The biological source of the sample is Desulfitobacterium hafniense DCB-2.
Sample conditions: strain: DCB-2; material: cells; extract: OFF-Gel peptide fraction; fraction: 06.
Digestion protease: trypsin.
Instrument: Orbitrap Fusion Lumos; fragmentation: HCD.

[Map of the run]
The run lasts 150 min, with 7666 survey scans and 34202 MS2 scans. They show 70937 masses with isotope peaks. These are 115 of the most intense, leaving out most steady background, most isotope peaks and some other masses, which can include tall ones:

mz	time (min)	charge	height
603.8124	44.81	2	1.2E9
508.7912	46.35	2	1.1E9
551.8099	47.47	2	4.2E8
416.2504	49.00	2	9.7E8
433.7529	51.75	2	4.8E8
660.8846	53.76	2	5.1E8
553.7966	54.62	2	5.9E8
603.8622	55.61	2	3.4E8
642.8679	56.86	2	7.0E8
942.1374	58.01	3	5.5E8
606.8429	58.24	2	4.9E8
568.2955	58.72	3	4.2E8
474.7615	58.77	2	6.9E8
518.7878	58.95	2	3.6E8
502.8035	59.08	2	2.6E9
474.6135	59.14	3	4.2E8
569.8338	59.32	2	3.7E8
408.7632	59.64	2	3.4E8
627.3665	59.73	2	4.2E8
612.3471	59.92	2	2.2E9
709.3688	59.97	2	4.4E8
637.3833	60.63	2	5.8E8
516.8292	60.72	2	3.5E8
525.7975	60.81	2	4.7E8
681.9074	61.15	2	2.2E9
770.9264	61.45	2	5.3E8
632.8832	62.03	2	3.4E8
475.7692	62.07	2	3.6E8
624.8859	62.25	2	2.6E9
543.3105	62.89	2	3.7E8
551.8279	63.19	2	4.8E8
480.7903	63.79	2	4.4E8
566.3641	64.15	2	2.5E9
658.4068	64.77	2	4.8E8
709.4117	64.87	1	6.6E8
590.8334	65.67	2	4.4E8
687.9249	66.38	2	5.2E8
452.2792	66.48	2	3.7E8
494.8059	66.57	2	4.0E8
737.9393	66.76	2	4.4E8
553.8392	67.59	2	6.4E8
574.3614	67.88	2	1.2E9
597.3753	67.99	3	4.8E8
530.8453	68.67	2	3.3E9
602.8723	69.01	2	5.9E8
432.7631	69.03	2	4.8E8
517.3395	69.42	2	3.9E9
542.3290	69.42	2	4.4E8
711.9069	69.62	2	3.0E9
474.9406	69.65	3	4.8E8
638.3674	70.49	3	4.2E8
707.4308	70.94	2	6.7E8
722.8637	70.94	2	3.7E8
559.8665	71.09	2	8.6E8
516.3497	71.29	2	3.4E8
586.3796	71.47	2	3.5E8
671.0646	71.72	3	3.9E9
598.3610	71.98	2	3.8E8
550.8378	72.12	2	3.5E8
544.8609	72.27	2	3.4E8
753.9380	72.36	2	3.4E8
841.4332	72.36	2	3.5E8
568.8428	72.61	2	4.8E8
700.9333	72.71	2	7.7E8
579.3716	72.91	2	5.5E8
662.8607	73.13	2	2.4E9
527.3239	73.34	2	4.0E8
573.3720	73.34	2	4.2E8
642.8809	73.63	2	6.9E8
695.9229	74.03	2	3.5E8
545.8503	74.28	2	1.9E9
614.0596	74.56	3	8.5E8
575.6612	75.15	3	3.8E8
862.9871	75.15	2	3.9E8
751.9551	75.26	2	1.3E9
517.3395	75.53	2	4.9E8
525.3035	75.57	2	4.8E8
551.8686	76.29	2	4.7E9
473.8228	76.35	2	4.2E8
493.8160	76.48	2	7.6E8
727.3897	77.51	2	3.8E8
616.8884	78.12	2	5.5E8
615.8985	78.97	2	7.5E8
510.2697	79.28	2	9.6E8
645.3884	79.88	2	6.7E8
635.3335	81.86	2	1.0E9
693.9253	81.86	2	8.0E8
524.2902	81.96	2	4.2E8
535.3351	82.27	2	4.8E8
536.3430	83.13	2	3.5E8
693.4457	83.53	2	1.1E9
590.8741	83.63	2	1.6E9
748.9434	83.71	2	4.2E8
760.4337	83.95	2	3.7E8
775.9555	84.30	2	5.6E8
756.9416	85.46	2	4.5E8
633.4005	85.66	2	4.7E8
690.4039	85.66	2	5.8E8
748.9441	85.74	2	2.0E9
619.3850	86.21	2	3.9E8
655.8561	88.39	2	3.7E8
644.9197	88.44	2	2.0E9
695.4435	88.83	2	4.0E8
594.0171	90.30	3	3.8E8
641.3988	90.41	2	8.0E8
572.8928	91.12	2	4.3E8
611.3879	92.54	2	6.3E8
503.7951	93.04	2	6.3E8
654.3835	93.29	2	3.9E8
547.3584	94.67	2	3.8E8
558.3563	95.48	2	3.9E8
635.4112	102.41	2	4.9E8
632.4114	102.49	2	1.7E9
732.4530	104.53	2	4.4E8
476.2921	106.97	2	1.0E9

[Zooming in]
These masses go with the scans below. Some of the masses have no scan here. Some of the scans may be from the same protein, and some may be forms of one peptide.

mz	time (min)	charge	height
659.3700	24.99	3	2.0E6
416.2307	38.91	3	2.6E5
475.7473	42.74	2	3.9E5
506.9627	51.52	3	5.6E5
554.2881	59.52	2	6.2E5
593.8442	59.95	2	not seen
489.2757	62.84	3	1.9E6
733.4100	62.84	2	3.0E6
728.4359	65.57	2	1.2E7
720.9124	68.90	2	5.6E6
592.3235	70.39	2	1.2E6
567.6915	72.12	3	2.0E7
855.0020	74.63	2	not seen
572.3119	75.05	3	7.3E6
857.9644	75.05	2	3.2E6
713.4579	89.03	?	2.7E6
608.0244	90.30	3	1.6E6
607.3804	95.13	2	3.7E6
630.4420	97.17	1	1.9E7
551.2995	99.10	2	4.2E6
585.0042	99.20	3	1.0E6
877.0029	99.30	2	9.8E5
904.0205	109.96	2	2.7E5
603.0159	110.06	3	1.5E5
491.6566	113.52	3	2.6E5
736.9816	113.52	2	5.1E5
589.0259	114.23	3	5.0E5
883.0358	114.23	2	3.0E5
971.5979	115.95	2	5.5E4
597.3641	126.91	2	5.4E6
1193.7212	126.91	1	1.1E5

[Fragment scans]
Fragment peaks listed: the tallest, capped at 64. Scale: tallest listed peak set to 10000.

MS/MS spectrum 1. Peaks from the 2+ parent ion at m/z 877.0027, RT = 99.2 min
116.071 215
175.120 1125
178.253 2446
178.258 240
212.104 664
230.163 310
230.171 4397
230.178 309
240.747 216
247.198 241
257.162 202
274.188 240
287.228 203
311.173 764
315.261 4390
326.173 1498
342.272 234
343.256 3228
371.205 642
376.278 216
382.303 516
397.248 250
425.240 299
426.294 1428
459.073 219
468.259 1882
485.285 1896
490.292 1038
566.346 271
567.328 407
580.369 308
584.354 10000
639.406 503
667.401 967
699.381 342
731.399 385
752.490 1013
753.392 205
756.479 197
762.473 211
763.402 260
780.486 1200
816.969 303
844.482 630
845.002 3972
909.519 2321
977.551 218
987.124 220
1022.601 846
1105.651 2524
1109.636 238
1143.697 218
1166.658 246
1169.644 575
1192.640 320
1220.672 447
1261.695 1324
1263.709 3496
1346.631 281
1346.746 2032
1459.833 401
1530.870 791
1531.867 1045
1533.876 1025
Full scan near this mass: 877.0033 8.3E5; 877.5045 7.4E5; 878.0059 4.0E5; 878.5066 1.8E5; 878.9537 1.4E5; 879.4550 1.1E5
Best hit: (tmt)-IM(ox)PGSIPLDVPNVR [99%]
Marked peaks:
y1 175.120
int(PN) 212.104
intact tag 230.171
y2-NH3 257.162
y2 274.188
int(VPN) 311.173
a1 315.261
int(PLD) 326.173
b1 343.256
y3-NH3 371.205
int(PLDV) 425.240
b2-CH4SO 426.294
y4-NH3 468.259
y4 485.285
b2 490.292
y5-NH3 567.328
b4-CH4SO 580.369
y5 584.354
b5-CH4SO 667.401
y6 699.381
b5 731.399
b6-CH4SO 780.486
b6 844.482
prec-CH4SO++ 845.002
y8 909.519
y9 1022.601
b9-CH4SO 1105.651
y10 1109.636
y11 1166.658
b9 1169.644
y12 1263.709
y13-CH4SO 1346.746

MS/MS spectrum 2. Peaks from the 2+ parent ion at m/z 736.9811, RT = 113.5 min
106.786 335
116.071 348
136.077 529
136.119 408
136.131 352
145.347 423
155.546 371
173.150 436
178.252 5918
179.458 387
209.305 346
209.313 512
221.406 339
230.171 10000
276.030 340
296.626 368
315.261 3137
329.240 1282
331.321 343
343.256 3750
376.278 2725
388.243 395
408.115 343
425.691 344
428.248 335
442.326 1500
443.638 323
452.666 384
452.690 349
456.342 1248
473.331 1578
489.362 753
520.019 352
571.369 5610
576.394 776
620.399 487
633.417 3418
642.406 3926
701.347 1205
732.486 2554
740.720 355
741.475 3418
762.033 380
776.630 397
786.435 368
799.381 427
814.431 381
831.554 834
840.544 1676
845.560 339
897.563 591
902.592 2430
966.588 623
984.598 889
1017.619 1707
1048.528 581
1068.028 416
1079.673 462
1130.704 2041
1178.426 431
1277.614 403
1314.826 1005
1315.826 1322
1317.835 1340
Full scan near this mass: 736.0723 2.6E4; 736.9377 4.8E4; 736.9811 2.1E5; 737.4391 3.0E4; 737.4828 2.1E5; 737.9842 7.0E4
Best hit: (tmt)-IIDAVVGSLK(tmt) [99%]
Marked peaks:
intact tag 230.171
a1 315.261
b1 343.256
y1 376.278
b2 456.342
y2 489.362
b3 571.369
y3 576.394
y4 633.417
b4 642.406
y5 732.486
b5 741.475
y6 831.554
b6 840.544
b7 897.563
y7 902.592
b8-H2O 966.588
b8 984.598
y8 1017.619
b9-H2O 1079.673
y9 1130.704

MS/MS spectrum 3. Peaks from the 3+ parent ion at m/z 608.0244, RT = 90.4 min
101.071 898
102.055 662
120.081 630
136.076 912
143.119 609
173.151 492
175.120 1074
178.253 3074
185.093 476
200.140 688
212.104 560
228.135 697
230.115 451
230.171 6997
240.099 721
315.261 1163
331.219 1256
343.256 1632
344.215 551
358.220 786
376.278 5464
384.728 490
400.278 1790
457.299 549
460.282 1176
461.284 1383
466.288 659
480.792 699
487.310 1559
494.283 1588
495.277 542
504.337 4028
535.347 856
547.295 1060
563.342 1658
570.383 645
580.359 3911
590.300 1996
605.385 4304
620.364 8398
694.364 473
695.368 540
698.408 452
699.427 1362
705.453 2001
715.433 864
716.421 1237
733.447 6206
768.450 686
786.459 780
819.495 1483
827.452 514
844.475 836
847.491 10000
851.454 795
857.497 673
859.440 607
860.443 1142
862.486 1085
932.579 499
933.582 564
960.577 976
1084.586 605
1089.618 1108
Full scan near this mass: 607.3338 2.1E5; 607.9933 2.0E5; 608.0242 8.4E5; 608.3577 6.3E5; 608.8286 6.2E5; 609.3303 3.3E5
Best hit: (tmt)-IGYGLNLEQTQK(tmt) [99%]
Marked peaks:
Imm-Q 101.071
Imm-E 102.055
Imm-Y 136.076
int(LN-CO) 200.140
int(QT-H2O) 212.104
int(LN) 228.135
int(QT) 230.115
intact tag 230.171
a1 315.261
b1 343.256
y4-H2O++ 358.220
y1 376.278
b2 400.278
y2-NH3 487.310
y2 504.337
a3 535.347
b3 563.342
y3 605.385
b4 620.364
a5 705.453
b5-H2O 715.433
y4-NH3 716.421
b5 733.447
a6 819.495
y5-H2O 844.475
b6 847.491
y5 862.486
a7 932.579
a7 isotope 933.582
b7 960.577
b8 1089.618

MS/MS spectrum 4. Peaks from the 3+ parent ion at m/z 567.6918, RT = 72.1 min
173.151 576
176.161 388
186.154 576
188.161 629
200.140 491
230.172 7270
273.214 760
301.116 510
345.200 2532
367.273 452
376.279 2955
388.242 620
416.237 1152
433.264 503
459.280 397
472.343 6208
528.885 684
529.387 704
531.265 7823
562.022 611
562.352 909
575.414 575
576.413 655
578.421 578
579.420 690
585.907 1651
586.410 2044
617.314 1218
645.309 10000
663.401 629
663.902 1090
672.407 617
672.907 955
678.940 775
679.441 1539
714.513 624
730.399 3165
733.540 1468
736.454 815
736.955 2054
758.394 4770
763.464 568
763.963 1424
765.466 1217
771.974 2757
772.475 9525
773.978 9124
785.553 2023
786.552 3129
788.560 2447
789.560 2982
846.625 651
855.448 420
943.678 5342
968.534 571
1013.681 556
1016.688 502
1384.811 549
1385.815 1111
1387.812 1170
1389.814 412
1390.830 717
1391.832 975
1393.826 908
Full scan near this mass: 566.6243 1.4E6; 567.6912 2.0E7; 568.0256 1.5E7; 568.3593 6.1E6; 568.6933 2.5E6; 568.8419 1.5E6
Best hit: (tmt)-DADNIPIK(tmt)K(tmt) [99%]
Marked peaks:
intact tag 230.172
int(ADN) 301.116
b1 345.200
y2++ 367.273
y1 376.279
a2 388.242
b2 416.237
y4++ 472.343
y5++ 528.885
y5++ isotope 529.387
b3 531.265
prec-NH3+++ 562.022
prec-NH3+++ isotope 562.352
y6++ 585.907
y6++ isotope 586.410
a4 617.314
b4 645.309
b8++ 663.401
y8++ 678.940
a5 730.399
y2 733.540
b5 758.394
y3 846.625
b6 855.448
y4 943.678
b7 968.534

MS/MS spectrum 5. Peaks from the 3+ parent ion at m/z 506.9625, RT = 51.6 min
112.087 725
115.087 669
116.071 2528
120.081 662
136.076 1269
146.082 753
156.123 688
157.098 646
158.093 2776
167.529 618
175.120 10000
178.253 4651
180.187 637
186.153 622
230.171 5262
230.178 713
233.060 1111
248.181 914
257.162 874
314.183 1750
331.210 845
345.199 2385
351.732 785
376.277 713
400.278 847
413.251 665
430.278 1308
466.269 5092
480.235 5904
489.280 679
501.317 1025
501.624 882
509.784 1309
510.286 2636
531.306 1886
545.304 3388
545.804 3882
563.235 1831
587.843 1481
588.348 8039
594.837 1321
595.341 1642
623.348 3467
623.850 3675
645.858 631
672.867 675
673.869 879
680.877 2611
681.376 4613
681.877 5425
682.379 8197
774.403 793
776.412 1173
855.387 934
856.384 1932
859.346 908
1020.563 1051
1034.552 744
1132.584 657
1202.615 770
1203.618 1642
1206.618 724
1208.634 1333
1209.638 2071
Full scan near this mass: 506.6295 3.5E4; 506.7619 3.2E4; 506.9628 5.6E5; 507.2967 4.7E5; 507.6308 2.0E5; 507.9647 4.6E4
Best hit: (tmt)-DK(tmt)NDSAVGVR [99%]
Marked peaks:
Imm-R-NH3 112.087
y1-NH3 158.093
y1 175.120
intact tag 230.171
y2-NH3 257.162
y3-NH3 314.183
y3 331.210
b1 345.199
b2++ 351.732
y4-NH3 413.251
y4 430.278
b4++ 466.269
y5 501.317
b5++ 509.784
b6++ 545.304
b6++ isotope 545.804
y9++ 587.843
y6 588.348
b7++ 594.837
b7++ isotope 595.341
b8++ 623.348
b8++ isotope 623.850

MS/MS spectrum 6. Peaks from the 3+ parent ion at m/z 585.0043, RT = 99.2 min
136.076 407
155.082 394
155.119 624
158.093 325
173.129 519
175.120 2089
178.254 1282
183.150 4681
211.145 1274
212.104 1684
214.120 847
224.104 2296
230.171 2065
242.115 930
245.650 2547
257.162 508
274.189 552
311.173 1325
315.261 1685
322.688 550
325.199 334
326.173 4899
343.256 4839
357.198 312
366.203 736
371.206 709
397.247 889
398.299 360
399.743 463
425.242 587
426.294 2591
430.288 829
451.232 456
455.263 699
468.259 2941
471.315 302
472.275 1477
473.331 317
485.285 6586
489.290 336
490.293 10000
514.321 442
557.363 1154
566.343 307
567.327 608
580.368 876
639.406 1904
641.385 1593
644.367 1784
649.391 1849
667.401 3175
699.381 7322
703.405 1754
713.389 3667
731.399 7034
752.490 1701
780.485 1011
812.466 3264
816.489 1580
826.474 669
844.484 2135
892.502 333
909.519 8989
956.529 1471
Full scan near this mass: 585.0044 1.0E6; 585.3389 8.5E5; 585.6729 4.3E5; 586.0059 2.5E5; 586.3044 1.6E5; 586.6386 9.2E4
Same neutral mass as scan 1, in a different charge state and at about the same time. The peaks in common include scan 1's b2, b5, b6, y1, y2, y4, y6 and y8.
Best hit: (tmt)-IM(ox)PGSIPLDVPNVR [99%]
Marked peaks:
int(PG) 155.082
y1-NH3 158.093
y1 175.120
int(IP-CO) 183.150
int(IP) 211.145
int(PN) 212.104
int(NV) 214.120
int(PGS-H2O) 224.104
intact tag 230.171
int(PGS) 242.115
y2-NH3 257.162
y2 274.189
int(VPN) 311.173
a1 315.261
int(PLD) 326.173
b1 343.256
y3-NH3 371.206
int(PLDV) 425.242
b2-CH4SO 426.294
y8++ 455.263
y4-NH3 468.259
y4 485.285
b2 490.293
y5-NH3 567.327
b4-CH4SO 580.368
b4 644.367
b5-CH4SO 667.401
y6 699.381
a5 703.405
b5-H2O 713.389
b5 731.399
b6-CH4SO 780.485
y7 812.466
a6 816.489
b6-H2O 826.474
b6 844.484
y8 909.519

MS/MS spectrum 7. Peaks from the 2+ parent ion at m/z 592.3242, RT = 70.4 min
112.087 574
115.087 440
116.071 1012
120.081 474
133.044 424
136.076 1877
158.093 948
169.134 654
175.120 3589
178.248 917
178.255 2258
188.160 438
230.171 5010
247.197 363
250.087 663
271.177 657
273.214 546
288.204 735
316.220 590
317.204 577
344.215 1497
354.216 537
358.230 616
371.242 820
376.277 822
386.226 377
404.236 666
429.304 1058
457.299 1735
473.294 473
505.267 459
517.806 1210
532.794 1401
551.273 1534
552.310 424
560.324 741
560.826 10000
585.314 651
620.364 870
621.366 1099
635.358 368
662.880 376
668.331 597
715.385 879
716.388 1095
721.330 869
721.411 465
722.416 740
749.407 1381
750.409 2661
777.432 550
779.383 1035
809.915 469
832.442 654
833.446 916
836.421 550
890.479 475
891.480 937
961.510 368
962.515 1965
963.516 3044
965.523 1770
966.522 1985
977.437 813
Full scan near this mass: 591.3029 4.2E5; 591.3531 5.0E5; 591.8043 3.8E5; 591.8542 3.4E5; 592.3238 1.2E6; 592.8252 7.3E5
Best hit: (tmt)-NIYEM(ox)IR [98%]
Marked peaks:
Imm-R-NH3 112.087
Imm-Y 136.076
y1-NH3 158.093
y1 175.120
intact tag 230.171
y2-NH3 271.177
y2 288.204
a1 316.220
b1 344.215
y3-CH4SO 371.242
a2 429.304
b2 457.299
prec-CH4SO++ 560.324
b3 620.364
a4 721.411
b4 749.407
b5-CH4SO 832.442

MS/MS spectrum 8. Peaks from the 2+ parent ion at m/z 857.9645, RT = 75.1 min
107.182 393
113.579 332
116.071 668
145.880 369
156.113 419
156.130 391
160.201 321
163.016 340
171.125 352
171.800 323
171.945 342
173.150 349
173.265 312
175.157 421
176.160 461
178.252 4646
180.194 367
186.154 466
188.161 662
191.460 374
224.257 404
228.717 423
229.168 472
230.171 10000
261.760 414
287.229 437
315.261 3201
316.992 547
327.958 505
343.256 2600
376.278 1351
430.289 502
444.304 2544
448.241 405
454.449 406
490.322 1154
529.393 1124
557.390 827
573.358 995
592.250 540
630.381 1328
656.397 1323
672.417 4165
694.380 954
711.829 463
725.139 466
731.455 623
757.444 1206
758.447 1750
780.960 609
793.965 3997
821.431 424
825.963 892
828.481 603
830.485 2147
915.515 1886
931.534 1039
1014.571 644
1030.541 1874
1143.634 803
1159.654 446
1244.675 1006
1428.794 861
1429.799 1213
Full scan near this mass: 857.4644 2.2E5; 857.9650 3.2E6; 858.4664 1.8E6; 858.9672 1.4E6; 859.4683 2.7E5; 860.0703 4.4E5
Best hit: (tmt)-ITIDSATM(ox)M(ox)NK(tmt) [99%]
Marked peaks:
intact tag 230.171
a1 315.261
b1 343.256
y1 376.278
b2 444.304
y2 490.322
a3 529.393
b3 557.390
y3-CH4SO 573.358
b4 672.417
prec-CH4SO++ 825.963
b6 830.485
b7 931.534
b8-CH4SO 1014.571

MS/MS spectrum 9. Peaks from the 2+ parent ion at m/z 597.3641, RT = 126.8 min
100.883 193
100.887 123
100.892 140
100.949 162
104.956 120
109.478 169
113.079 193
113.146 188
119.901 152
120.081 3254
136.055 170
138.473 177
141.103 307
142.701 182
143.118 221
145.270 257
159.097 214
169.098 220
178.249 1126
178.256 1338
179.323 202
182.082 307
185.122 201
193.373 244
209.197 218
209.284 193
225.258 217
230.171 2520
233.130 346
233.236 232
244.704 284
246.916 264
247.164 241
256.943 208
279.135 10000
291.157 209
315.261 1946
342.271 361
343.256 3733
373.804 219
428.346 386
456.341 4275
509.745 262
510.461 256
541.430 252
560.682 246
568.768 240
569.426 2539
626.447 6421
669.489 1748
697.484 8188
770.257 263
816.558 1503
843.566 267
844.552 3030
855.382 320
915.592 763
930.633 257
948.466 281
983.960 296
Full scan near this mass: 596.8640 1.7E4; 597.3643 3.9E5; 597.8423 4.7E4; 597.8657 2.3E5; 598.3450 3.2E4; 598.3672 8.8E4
Best hit: (tmt)-ILLGAFAPY [99%]
Marked peaks:
Imm-F 120.081
int(AP-CO) 141.103
int(AP) 169.098
y1 182.082
intact tag 230.171
y2 279.135
a1 315.261
b1 343.256
a2 428.346
b2 456.341
a3 541.430
b3 569.426
b4 626.447
a5 669.489
b5 697.484
a6 816.558
b6 844.552
b7 915.592

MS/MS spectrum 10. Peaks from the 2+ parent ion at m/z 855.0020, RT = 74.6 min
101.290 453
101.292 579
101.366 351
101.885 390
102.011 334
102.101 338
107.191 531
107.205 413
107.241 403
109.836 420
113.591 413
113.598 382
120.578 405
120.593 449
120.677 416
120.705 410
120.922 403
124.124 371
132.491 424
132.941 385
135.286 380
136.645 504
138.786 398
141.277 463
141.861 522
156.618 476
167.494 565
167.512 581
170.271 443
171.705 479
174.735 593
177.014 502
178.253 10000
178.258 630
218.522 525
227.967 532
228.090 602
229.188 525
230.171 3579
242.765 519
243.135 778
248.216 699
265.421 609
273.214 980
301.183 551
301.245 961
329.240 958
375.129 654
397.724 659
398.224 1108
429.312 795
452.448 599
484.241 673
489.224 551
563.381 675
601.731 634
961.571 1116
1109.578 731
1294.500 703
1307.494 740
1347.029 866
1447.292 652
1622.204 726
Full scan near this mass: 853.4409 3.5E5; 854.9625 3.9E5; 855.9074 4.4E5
Best hit: none found

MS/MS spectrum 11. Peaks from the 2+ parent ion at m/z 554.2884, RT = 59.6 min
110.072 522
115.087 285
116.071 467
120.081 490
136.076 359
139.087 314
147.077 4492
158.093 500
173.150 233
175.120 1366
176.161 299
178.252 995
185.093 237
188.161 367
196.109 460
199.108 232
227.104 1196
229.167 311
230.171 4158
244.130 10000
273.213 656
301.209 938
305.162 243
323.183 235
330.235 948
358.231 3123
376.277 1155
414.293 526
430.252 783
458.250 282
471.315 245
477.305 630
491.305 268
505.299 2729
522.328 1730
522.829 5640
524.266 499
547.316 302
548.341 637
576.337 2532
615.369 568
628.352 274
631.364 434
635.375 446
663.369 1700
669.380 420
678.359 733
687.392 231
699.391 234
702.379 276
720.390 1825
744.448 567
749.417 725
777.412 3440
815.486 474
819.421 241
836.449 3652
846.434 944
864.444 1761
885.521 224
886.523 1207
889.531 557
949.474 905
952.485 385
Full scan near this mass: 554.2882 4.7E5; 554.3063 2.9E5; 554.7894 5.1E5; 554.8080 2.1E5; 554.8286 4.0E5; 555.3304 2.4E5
Best hit: (tmt)-QFASGGSPQ [99%]
Marked peaks:
Imm-F 120.081
y1 147.077
int(SP) 185.093
y2-NH3 227.104
intact tag 230.171
y2 244.130
a1 330.235
b1 358.231
a2 477.305
b2 505.299
a3 548.341
b3 576.337
a4 635.375
b4 663.369
b5-H2O 702.379
b5 720.390
a6 749.417
b6 777.412
a7 836.449
b7-H2O 846.434
b7 864.444

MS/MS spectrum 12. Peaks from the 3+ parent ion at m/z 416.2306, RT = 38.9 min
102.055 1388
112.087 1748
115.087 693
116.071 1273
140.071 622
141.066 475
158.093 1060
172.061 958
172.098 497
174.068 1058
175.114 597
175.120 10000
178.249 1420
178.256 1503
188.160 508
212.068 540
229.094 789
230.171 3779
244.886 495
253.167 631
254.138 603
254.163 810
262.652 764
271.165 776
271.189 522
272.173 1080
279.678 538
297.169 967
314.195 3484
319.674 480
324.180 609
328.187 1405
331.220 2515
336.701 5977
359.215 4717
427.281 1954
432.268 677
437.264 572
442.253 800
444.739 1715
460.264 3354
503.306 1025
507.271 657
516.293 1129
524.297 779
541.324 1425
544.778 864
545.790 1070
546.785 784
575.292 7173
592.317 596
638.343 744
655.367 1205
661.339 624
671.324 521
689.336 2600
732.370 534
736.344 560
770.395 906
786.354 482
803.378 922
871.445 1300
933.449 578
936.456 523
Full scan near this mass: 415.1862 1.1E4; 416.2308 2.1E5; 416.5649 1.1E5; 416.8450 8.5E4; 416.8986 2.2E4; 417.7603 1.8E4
Best hit: (tmt)-ETDNNLRR [99%]
Marked peaks:
Imm-E 102.055
Imm-R-NH3 112.087
y1-NH3 158.093
y1 175.120
int(NN) 229.094
intact tag 230.171
y4-NH3++ 271.165
y4++ 279.678
y2-NH3 314.195
y5-NH3++ 328.187
y2 331.220
y5++ 336.701
b1 359.215
y3-NH3 427.281
a2 432.268
b2-H2O 442.253
y7++ 444.739
b2 460.264
y4-NH3 541.324
b3 575.292
y5-NH3 655.367
a4 661.339
b4-H2O 671.324
b4 689.336
y6-NH3 770.395
b5-NH3 786.354
b5 803.378
y7-NH3 871.445

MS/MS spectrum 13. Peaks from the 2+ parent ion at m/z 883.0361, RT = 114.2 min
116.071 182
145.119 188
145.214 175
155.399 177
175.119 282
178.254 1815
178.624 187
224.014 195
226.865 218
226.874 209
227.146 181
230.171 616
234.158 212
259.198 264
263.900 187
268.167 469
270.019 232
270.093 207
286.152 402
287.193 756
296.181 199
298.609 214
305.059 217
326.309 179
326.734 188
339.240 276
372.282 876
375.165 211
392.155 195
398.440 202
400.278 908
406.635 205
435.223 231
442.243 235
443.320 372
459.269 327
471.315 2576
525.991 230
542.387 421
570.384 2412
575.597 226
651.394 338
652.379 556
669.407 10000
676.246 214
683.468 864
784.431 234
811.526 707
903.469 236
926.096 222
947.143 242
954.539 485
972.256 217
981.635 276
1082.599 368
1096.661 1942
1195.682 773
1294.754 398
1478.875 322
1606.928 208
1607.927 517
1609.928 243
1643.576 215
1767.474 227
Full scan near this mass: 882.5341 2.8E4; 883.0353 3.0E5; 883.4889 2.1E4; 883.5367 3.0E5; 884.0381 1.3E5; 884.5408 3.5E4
Best hit: (tmt)-GLAVIQGLDPLGVGAR [99%]
Marked peaks:
y1 175.119
intact tag 230.171
a1 259.198
int(PLG) 268.167
y3-NH3 286.152
b1 287.193
a2 372.282
b2 400.278
y5-NH3 442.243
a3 443.320
y5 459.269
b3 471.315
a4 542.387
b4 570.384
y7-NH3 652.379
y7 669.407
b5 683.468
y8 784.431
b6 811.526
y10 954.539
b8 981.635
y11 1082.599
b9 1096.661
y12 1195.682
y13 1294.754
y15 1478.875

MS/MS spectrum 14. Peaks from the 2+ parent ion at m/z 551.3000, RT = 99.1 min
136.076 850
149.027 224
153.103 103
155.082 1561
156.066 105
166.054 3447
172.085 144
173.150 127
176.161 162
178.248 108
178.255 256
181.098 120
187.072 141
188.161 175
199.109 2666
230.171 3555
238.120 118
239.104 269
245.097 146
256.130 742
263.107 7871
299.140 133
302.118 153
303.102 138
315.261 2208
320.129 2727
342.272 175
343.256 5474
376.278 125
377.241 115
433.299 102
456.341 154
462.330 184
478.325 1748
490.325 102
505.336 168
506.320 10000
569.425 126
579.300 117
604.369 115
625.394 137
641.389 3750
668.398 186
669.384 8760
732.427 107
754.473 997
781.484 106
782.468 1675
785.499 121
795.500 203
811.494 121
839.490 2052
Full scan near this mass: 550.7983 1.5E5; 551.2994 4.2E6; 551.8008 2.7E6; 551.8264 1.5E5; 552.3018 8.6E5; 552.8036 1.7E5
Best hit: (tmt)-LYYIGPM(ox) [99%]
Marked peaks:
Imm-Y 136.076
int(GP) 155.082
y1 166.054
y2-CH4SO 199.109
intact tag 230.171
y2-H2O 245.097
y3-CH4SO 256.130
y2 263.107
y3-H2O 302.118
a1 315.261
y3 320.129
b1 343.256
a2 478.325
b2 506.320
a3 641.389
b3 669.384
a4 754.473
b4 782.468
a5 811.494
b5 839.490

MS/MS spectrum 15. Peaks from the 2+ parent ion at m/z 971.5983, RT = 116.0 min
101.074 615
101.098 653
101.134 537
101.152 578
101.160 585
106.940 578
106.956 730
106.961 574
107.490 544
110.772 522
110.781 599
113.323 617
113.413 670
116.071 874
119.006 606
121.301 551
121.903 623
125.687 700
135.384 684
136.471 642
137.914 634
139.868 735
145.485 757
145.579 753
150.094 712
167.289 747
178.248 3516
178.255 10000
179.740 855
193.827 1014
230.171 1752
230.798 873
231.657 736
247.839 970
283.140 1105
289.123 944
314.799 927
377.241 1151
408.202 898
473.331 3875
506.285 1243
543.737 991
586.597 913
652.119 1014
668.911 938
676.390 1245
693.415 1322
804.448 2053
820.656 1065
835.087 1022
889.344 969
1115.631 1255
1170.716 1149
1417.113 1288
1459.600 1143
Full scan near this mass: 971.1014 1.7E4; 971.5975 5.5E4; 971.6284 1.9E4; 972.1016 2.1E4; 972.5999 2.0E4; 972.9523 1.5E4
Best hit: (tmt)-FELGQPTLQLLPK(tmt) [99%]
Marked peaks:
intact tag 230.171
b1 377.241
y2 473.331
b2 506.285
b4 676.390
b5 804.448
b8 1115.631

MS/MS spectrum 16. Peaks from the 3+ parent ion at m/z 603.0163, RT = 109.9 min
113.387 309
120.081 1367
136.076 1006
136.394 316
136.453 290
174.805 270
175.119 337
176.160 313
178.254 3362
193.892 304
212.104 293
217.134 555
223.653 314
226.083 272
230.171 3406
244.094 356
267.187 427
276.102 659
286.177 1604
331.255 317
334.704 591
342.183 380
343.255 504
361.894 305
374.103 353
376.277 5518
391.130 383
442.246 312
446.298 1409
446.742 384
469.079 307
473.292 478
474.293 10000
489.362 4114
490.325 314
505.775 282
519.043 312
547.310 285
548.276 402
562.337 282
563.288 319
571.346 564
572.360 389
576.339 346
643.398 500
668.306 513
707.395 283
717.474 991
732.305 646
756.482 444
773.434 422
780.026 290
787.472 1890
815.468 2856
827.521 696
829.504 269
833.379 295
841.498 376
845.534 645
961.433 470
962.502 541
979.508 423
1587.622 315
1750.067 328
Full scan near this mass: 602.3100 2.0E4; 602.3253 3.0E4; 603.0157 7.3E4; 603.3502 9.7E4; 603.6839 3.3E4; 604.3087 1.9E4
Best hit: (tmt)-PFPPFM(ox)QDLIK(tmt) [99%]
Marked peaks:
Imm-F 120.081
intact tag 230.171
int(QD) 244.094
int(M(ox)Q) 276.102
int(FPP) 342.183
y1 376.277
int(M(ox)QD) 391.130
a2 446.298
b2 474.293
y2 489.362
b3 571.346
y4 717.474
int(PPFM(ox)QD) 732.305
a5 787.472
b5 815.468
y5-H2O 827.521
y5 845.534
b6 962.502

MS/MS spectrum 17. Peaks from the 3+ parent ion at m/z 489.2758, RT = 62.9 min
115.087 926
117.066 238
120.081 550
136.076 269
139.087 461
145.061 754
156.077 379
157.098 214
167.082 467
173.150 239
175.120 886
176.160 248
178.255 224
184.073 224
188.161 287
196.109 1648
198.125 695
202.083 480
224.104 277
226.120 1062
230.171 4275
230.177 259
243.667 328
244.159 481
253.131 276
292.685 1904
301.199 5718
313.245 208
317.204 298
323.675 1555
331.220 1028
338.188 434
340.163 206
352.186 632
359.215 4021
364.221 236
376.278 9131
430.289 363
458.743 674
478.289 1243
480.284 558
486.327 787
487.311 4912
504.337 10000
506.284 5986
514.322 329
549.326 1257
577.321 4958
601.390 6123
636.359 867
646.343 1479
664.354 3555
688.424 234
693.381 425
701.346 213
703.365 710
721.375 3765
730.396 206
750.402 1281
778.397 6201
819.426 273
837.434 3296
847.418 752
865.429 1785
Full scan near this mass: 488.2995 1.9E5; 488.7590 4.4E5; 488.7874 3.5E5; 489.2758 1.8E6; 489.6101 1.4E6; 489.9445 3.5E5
Best hit: (tmt)-Q(deam)FASGGSPQK(tmt) [99%]
Marked peaks:
int(SG-CO) 117.066
Imm-F 120.081
int(SG) 145.061
int(SGG-H2O) 184.073
int(PQ-CO) 198.125
int(SGG) 202.083
int(PQ) 226.120
intact tag 230.171
y2-NH3++ 244.159
y3-NH3++ 292.685
y3++ 301.199
a1 331.220
b1 359.215
y5-H2O++ 364.221
y1 376.278
a2 478.289
y2-H2O 486.327
y2-NH3 487.311
y2 504.337
b2 506.284
a3 549.326
b3 577.321
y3 601.390
a4 636.359
b4-H2O 646.343
b4 664.354
y4 688.424
a5 693.381
b5-H2O 703.365
b5 721.375
a6 750.402
b6 778.397
a7 837.434
b7-H2O 847.418
b7 865.429

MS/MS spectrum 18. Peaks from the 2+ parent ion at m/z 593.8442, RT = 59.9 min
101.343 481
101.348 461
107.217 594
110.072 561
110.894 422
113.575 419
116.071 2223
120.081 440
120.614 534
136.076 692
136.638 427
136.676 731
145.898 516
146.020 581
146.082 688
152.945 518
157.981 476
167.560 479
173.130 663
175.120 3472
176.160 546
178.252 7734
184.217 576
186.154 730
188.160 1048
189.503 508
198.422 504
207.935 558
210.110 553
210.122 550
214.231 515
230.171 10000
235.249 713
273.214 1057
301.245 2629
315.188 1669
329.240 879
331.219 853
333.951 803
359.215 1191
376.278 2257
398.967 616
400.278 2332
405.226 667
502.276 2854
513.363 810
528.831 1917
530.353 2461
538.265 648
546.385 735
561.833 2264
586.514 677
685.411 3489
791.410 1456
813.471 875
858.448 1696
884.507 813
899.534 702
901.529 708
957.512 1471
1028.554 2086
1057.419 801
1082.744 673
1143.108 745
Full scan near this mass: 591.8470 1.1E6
Best hit: (tmt)-VALGDQAQR [99%]
Marked peaks:
y1 175.120
intact tag 230.171
a1 301.245
b1 329.240
b2 400.278
y4 502.276
b3 513.363
b5 685.411
b6 813.471
y8 858.448
b7 884.507

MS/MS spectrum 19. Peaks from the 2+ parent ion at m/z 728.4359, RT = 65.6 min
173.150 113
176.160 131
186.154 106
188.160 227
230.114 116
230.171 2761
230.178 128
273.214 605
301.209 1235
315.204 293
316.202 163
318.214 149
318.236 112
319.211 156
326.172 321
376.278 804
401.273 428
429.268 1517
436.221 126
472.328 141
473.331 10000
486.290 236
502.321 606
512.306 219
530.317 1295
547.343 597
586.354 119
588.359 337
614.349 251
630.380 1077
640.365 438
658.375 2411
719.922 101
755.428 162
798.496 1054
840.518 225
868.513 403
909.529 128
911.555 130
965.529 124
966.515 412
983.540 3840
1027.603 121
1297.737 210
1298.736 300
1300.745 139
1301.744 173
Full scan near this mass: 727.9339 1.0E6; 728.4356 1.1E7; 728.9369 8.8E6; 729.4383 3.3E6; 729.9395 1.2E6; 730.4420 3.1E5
Best hit: (tmt)-AQTQPLDPK(tmt) [99%]
Marked peaks:
int(QT) 230.114
intact tag 230.171
a1 273.214
b1 301.209
int(PLD) 326.172
y1 376.278
a2 401.273
b2 429.268
y2 473.331
a3 502.321
b3-H2O 512.306
b3 530.317
y3 588.359
a4 630.380
b4-H2O 640.365
b4 658.375
prec-NH3++ 719.922
b5 755.428
y5 798.496
a6 840.518
b6 868.513
y6-NH3 909.529
b7-H2O 965.529
b7-NH3 966.515
b7 983.540
y7 1027.603

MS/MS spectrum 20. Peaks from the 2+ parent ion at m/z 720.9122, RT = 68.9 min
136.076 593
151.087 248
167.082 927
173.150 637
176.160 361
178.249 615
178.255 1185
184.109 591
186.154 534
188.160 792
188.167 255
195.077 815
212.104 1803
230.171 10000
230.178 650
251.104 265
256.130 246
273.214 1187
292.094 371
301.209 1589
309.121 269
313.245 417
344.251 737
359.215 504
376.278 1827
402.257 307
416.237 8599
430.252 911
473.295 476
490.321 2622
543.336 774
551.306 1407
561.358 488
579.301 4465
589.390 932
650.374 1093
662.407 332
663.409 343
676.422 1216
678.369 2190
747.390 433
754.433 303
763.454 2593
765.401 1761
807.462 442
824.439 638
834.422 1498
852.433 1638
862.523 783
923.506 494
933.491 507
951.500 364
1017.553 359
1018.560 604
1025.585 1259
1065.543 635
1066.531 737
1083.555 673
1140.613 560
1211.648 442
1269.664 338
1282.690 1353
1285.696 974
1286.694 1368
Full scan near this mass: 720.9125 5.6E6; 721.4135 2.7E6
Best hit: (tmt)-ADYVSSVNK(tmt) [99%]
Marked peaks:
Imm-Y 136.076
intact tag 230.171
a1 273.214
b1 301.209
y1 376.278
b2 416.237
y2-NH3 473.295
y2 490.321
a3 551.306
b3 579.301
y3 589.390
a4 650.374
y4 676.422
b4 678.369
b5-H2O 747.390
y5 763.454
b5 765.401
a6 824.439
b6-H2O 834.422
b6 852.433
y6 862.523
a7 923.506
b7-H2O 933.491
b7 951.500
y7 1025.585
b8 1065.543
y8 1140.613

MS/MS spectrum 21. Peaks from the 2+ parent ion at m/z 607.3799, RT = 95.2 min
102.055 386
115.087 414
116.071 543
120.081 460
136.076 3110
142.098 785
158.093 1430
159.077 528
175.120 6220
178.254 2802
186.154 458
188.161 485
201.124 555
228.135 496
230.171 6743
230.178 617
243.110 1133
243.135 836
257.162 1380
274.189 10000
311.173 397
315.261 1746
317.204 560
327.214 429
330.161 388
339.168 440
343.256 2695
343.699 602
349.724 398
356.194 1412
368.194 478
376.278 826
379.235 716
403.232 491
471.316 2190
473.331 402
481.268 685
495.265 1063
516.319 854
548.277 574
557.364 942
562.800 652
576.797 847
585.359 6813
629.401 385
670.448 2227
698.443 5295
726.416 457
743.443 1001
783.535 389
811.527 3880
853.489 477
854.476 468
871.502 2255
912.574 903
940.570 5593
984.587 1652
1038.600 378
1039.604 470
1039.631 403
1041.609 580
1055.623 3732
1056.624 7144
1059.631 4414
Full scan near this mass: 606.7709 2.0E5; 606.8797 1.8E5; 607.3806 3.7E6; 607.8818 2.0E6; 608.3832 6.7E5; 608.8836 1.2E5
Best hit: (tmt)-LQNILEVR [99%]
Marked peaks:
Imm-E 102.055
y1-NH3 158.093
y1 175.120
int(NI) 228.135
intact tag 230.171
int(QN) 243.110
int(LE) 243.135
y2-NH3 257.162
y2 274.189
a1 315.261
b1 343.256
int(QNI) 356.194
y3 403.232
b2 471.316
y4 516.319
a3 557.364
b3 585.359
y5 629.401
a4 670.448
b4 698.443
y6-NH3 726.416
y6 743.443
a5 783.535
b5 811.527
y7-H2O 853.489
y7-NH3 854.476
y7 871.502
a6 912.574
b6 940.570
b7 1039.631

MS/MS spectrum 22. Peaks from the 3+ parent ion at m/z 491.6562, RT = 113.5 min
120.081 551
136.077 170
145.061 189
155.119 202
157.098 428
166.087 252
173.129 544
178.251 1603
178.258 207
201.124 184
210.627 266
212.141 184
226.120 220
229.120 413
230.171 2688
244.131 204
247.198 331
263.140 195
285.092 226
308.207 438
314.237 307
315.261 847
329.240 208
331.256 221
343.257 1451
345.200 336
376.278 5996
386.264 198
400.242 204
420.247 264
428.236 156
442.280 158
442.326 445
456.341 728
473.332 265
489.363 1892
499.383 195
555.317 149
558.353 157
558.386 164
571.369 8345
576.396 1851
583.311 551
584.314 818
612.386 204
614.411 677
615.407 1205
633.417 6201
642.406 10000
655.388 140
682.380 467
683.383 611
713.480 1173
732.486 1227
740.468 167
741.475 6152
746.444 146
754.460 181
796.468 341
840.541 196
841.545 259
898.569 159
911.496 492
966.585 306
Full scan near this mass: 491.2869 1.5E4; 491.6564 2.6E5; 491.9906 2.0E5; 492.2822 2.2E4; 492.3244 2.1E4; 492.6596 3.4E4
Same neutral mass as scan 2, in a different charge state and at about the same time. Recurring here: that scan's b4, b5, b6, y1, y2, y3, y4 and y5.
Best hit: (tmt)-IIDAVVGSLK(tmt) [99%]
Marked peaks:
int(GS) 145.061
int(VG) 157.098
int(SL-CO) 173.129
int(SL) 201.124
int(VGS-H2O) 226.120
int(ID) 229.120
intact tag 230.171
int(VGS) 244.131
y4-H2O++ 308.207
a1 315.261
b1 343.257
y1 376.278
b2 456.341
y2 489.363
y3-H2O 558.386
b3 571.369
y3 576.396
a4 614.411
y4-H2O 615.407
y4 633.417
b4 642.406
a5 713.480
y5 732.486
b5 741.475
b6 840.541
b8-H2O 966.585

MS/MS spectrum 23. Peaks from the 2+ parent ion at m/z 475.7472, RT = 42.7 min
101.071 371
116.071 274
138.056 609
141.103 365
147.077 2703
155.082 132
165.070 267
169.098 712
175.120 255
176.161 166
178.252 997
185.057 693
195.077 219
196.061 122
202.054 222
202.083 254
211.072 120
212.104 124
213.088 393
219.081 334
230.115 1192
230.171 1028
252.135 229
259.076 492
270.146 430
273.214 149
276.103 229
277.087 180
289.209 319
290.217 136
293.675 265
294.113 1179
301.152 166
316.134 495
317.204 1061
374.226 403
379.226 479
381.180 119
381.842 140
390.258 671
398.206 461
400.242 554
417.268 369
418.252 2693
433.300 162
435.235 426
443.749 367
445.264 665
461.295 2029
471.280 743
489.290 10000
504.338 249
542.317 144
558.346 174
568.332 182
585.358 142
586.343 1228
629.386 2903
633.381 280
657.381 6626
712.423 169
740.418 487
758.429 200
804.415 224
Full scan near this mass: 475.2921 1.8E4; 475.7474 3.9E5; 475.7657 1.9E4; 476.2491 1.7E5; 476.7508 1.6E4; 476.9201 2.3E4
Best hit: (tmt)-STAPAM(ox)Q [99%]
Marked peaks:
Imm-Q 101.071
int(AP-CO) 141.103
y1 147.077
int(AP) 169.098
int(AM(ox)) 219.081
y2-CH4SO 230.115
intact tag 230.171
int(TAP-H2O) 252.135
int(TAP) 270.146
y2-H2O 276.103
y2-NH3 277.087
a1 289.209
y2 294.113
y3-CH4SO 301.152
int(PAM(ox)) 316.134
b1 317.204
a2 390.258
y4-CH4SO 398.206
b2-H2O 400.242
b2 418.252
prec-CH4SO++ 443.749
a3 461.295
b3-H2O 471.280
b3 489.290
a4 558.346
b4-H2O 568.332
b4 586.343
a5 629.386
b5 657.381
b6-CH4SO 740.418
b6 804.415

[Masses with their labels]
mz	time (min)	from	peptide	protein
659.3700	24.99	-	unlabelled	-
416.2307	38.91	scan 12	(tmt)-ETDNNLRR	Swt1-like HEPN domain-containing protein (B8FV58)
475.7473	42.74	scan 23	(tmt)-STAPAM(ox)Q	rpsL
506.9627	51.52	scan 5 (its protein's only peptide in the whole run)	(tmt)-DK(tmt)NDSAVGVR	Dimethylsulfoxide reductase, chain B (B8FWS2) (rests on one peptide)
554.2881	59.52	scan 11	(tmt)-QFASGGSPQ	rpsL
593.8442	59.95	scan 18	(tmt)-VALGDQAQR	hisS
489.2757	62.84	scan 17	(tmt)-Q(deam)FASGGSPQK(tmt)	rpsL
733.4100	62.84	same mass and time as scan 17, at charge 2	(tmt)-Q(deam)FASGGSPQK(tmt)	rpsL
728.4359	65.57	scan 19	(tmt)-AQTQPLDPK(tmt)	glyS
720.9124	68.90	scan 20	(tmt)-ADYVSSVNK(tmt)	Uncharacterized protein (B8FYM3)
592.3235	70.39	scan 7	(tmt)-NIYEM(ox)IR	GntR domain protein (B8FWM2)
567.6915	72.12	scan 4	(tmt)-DADNIPIK(tmt)K(tmt)	Swt1-like HEPN domain-containing protein (B8FV58)
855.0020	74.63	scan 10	unlabelled	-
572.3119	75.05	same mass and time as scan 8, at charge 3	(tmt)-ITIDSATM(ox)M(ox)NK(tmt)	dxr
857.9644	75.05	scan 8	(tmt)-ITIDSATM(ox)M(ox)NK(tmt)	dxr
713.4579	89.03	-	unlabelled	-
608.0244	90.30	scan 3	(tmt)-IGYGLNLEQTQK(tmt)	RNA polymerase, sigma 54 subunit, RpoN (B8FXW3)
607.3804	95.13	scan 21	(tmt)-LQNILEVR	GntR domain protein (B8FWM2)
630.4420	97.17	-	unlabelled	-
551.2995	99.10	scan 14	(tmt)-LYYIGPM(ox)	hisS
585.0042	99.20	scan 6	(tmt)-IM(ox)PGSIPLDVPNVR	Swt1-like HEPN domain-containing protein (B8FV58)
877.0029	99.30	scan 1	(tmt)-IM(ox)PGSIPLDVPNVR	Swt1-like HEPN domain-containing protein (B8FV58)
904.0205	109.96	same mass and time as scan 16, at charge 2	(tmt)-PFPPFM(ox)QDLIK(tmt)	leuD
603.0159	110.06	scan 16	(tmt)-PFPPFM(ox)QDLIK(tmt)	leuD
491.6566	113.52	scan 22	(tmt)-IIDAVVGSLK(tmt)	Uncharacterized protein (B8FYM3)
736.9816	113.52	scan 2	(tmt)-IIDAVVGSLK(tmt)	Uncharacterized protein (B8FYM3)
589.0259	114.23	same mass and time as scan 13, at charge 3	(tmt)-GLAVIQGLDPLGVGAR	RNA polymerase, sigma 54 subunit, RpoN (B8FXW3)
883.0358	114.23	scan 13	(tmt)-GLAVIQGLDPLGVGAR	RNA polymerase, sigma 54 subunit, RpoN (B8FXW3)
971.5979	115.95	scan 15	(tmt)-FELGQPTLQLLPK(tmt)	glyS
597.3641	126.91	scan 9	(tmt)-ILLGAFAPY	Swt1-like HEPN domain-containing protein (B8FV58)
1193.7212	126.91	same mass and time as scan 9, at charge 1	(tmt)-ILLGAFAPY	Swt1-like HEPN domain-containing protein (B8FV58)

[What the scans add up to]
- Scans 1, 4, 6, 9 and 12: 4 peptides of Swt1-like HEPN domain-containing protein (Dhaf_0639, B8FV58). These scans cover residues 14-22, 570-583, 834-841 and 919-927 of its 1137 residues.
- Scans 2, 20 and 22: 2 peptides of Uncharacterized protein (Dhaf_2923, B8FYM3). These scans cover residues 150-159 and 340-348 of its 415 residues.
- Scans 3 and 13: 2 peptides of RNA polymerase, sigma 54 subunit, RpoN (Dhaf_4719, B8FXW3). These scans cover residues 3-14 and 174-189 of its 467 residues.
- Scans 7 and 21: 2 peptides of GntR domain protein (Dhaf_4519, B8FWM2). These scans cover residues 97-104 and 204-210 of its 240 residues.
- Scans 11, 17 and 23: 3 peptides of Small ribosomal subunit protein uS12 (rpsL, B8G1W1). These scans cover residues 19-25 and 35-44 of its 140 residues.
- Scans 14 and 18: 2 peptides of Histidine--tRNA ligase (hisS, B8FQR7). These scans cover residues 104-110 and 332-340 of its 424 residues.
- Scans 15 and 19: 2 peptides of Glycine--tRNA ligase beta subunit (glyS, B8FUJ0). These scans cover residues 120-132 and 597-605 of its 690 residues.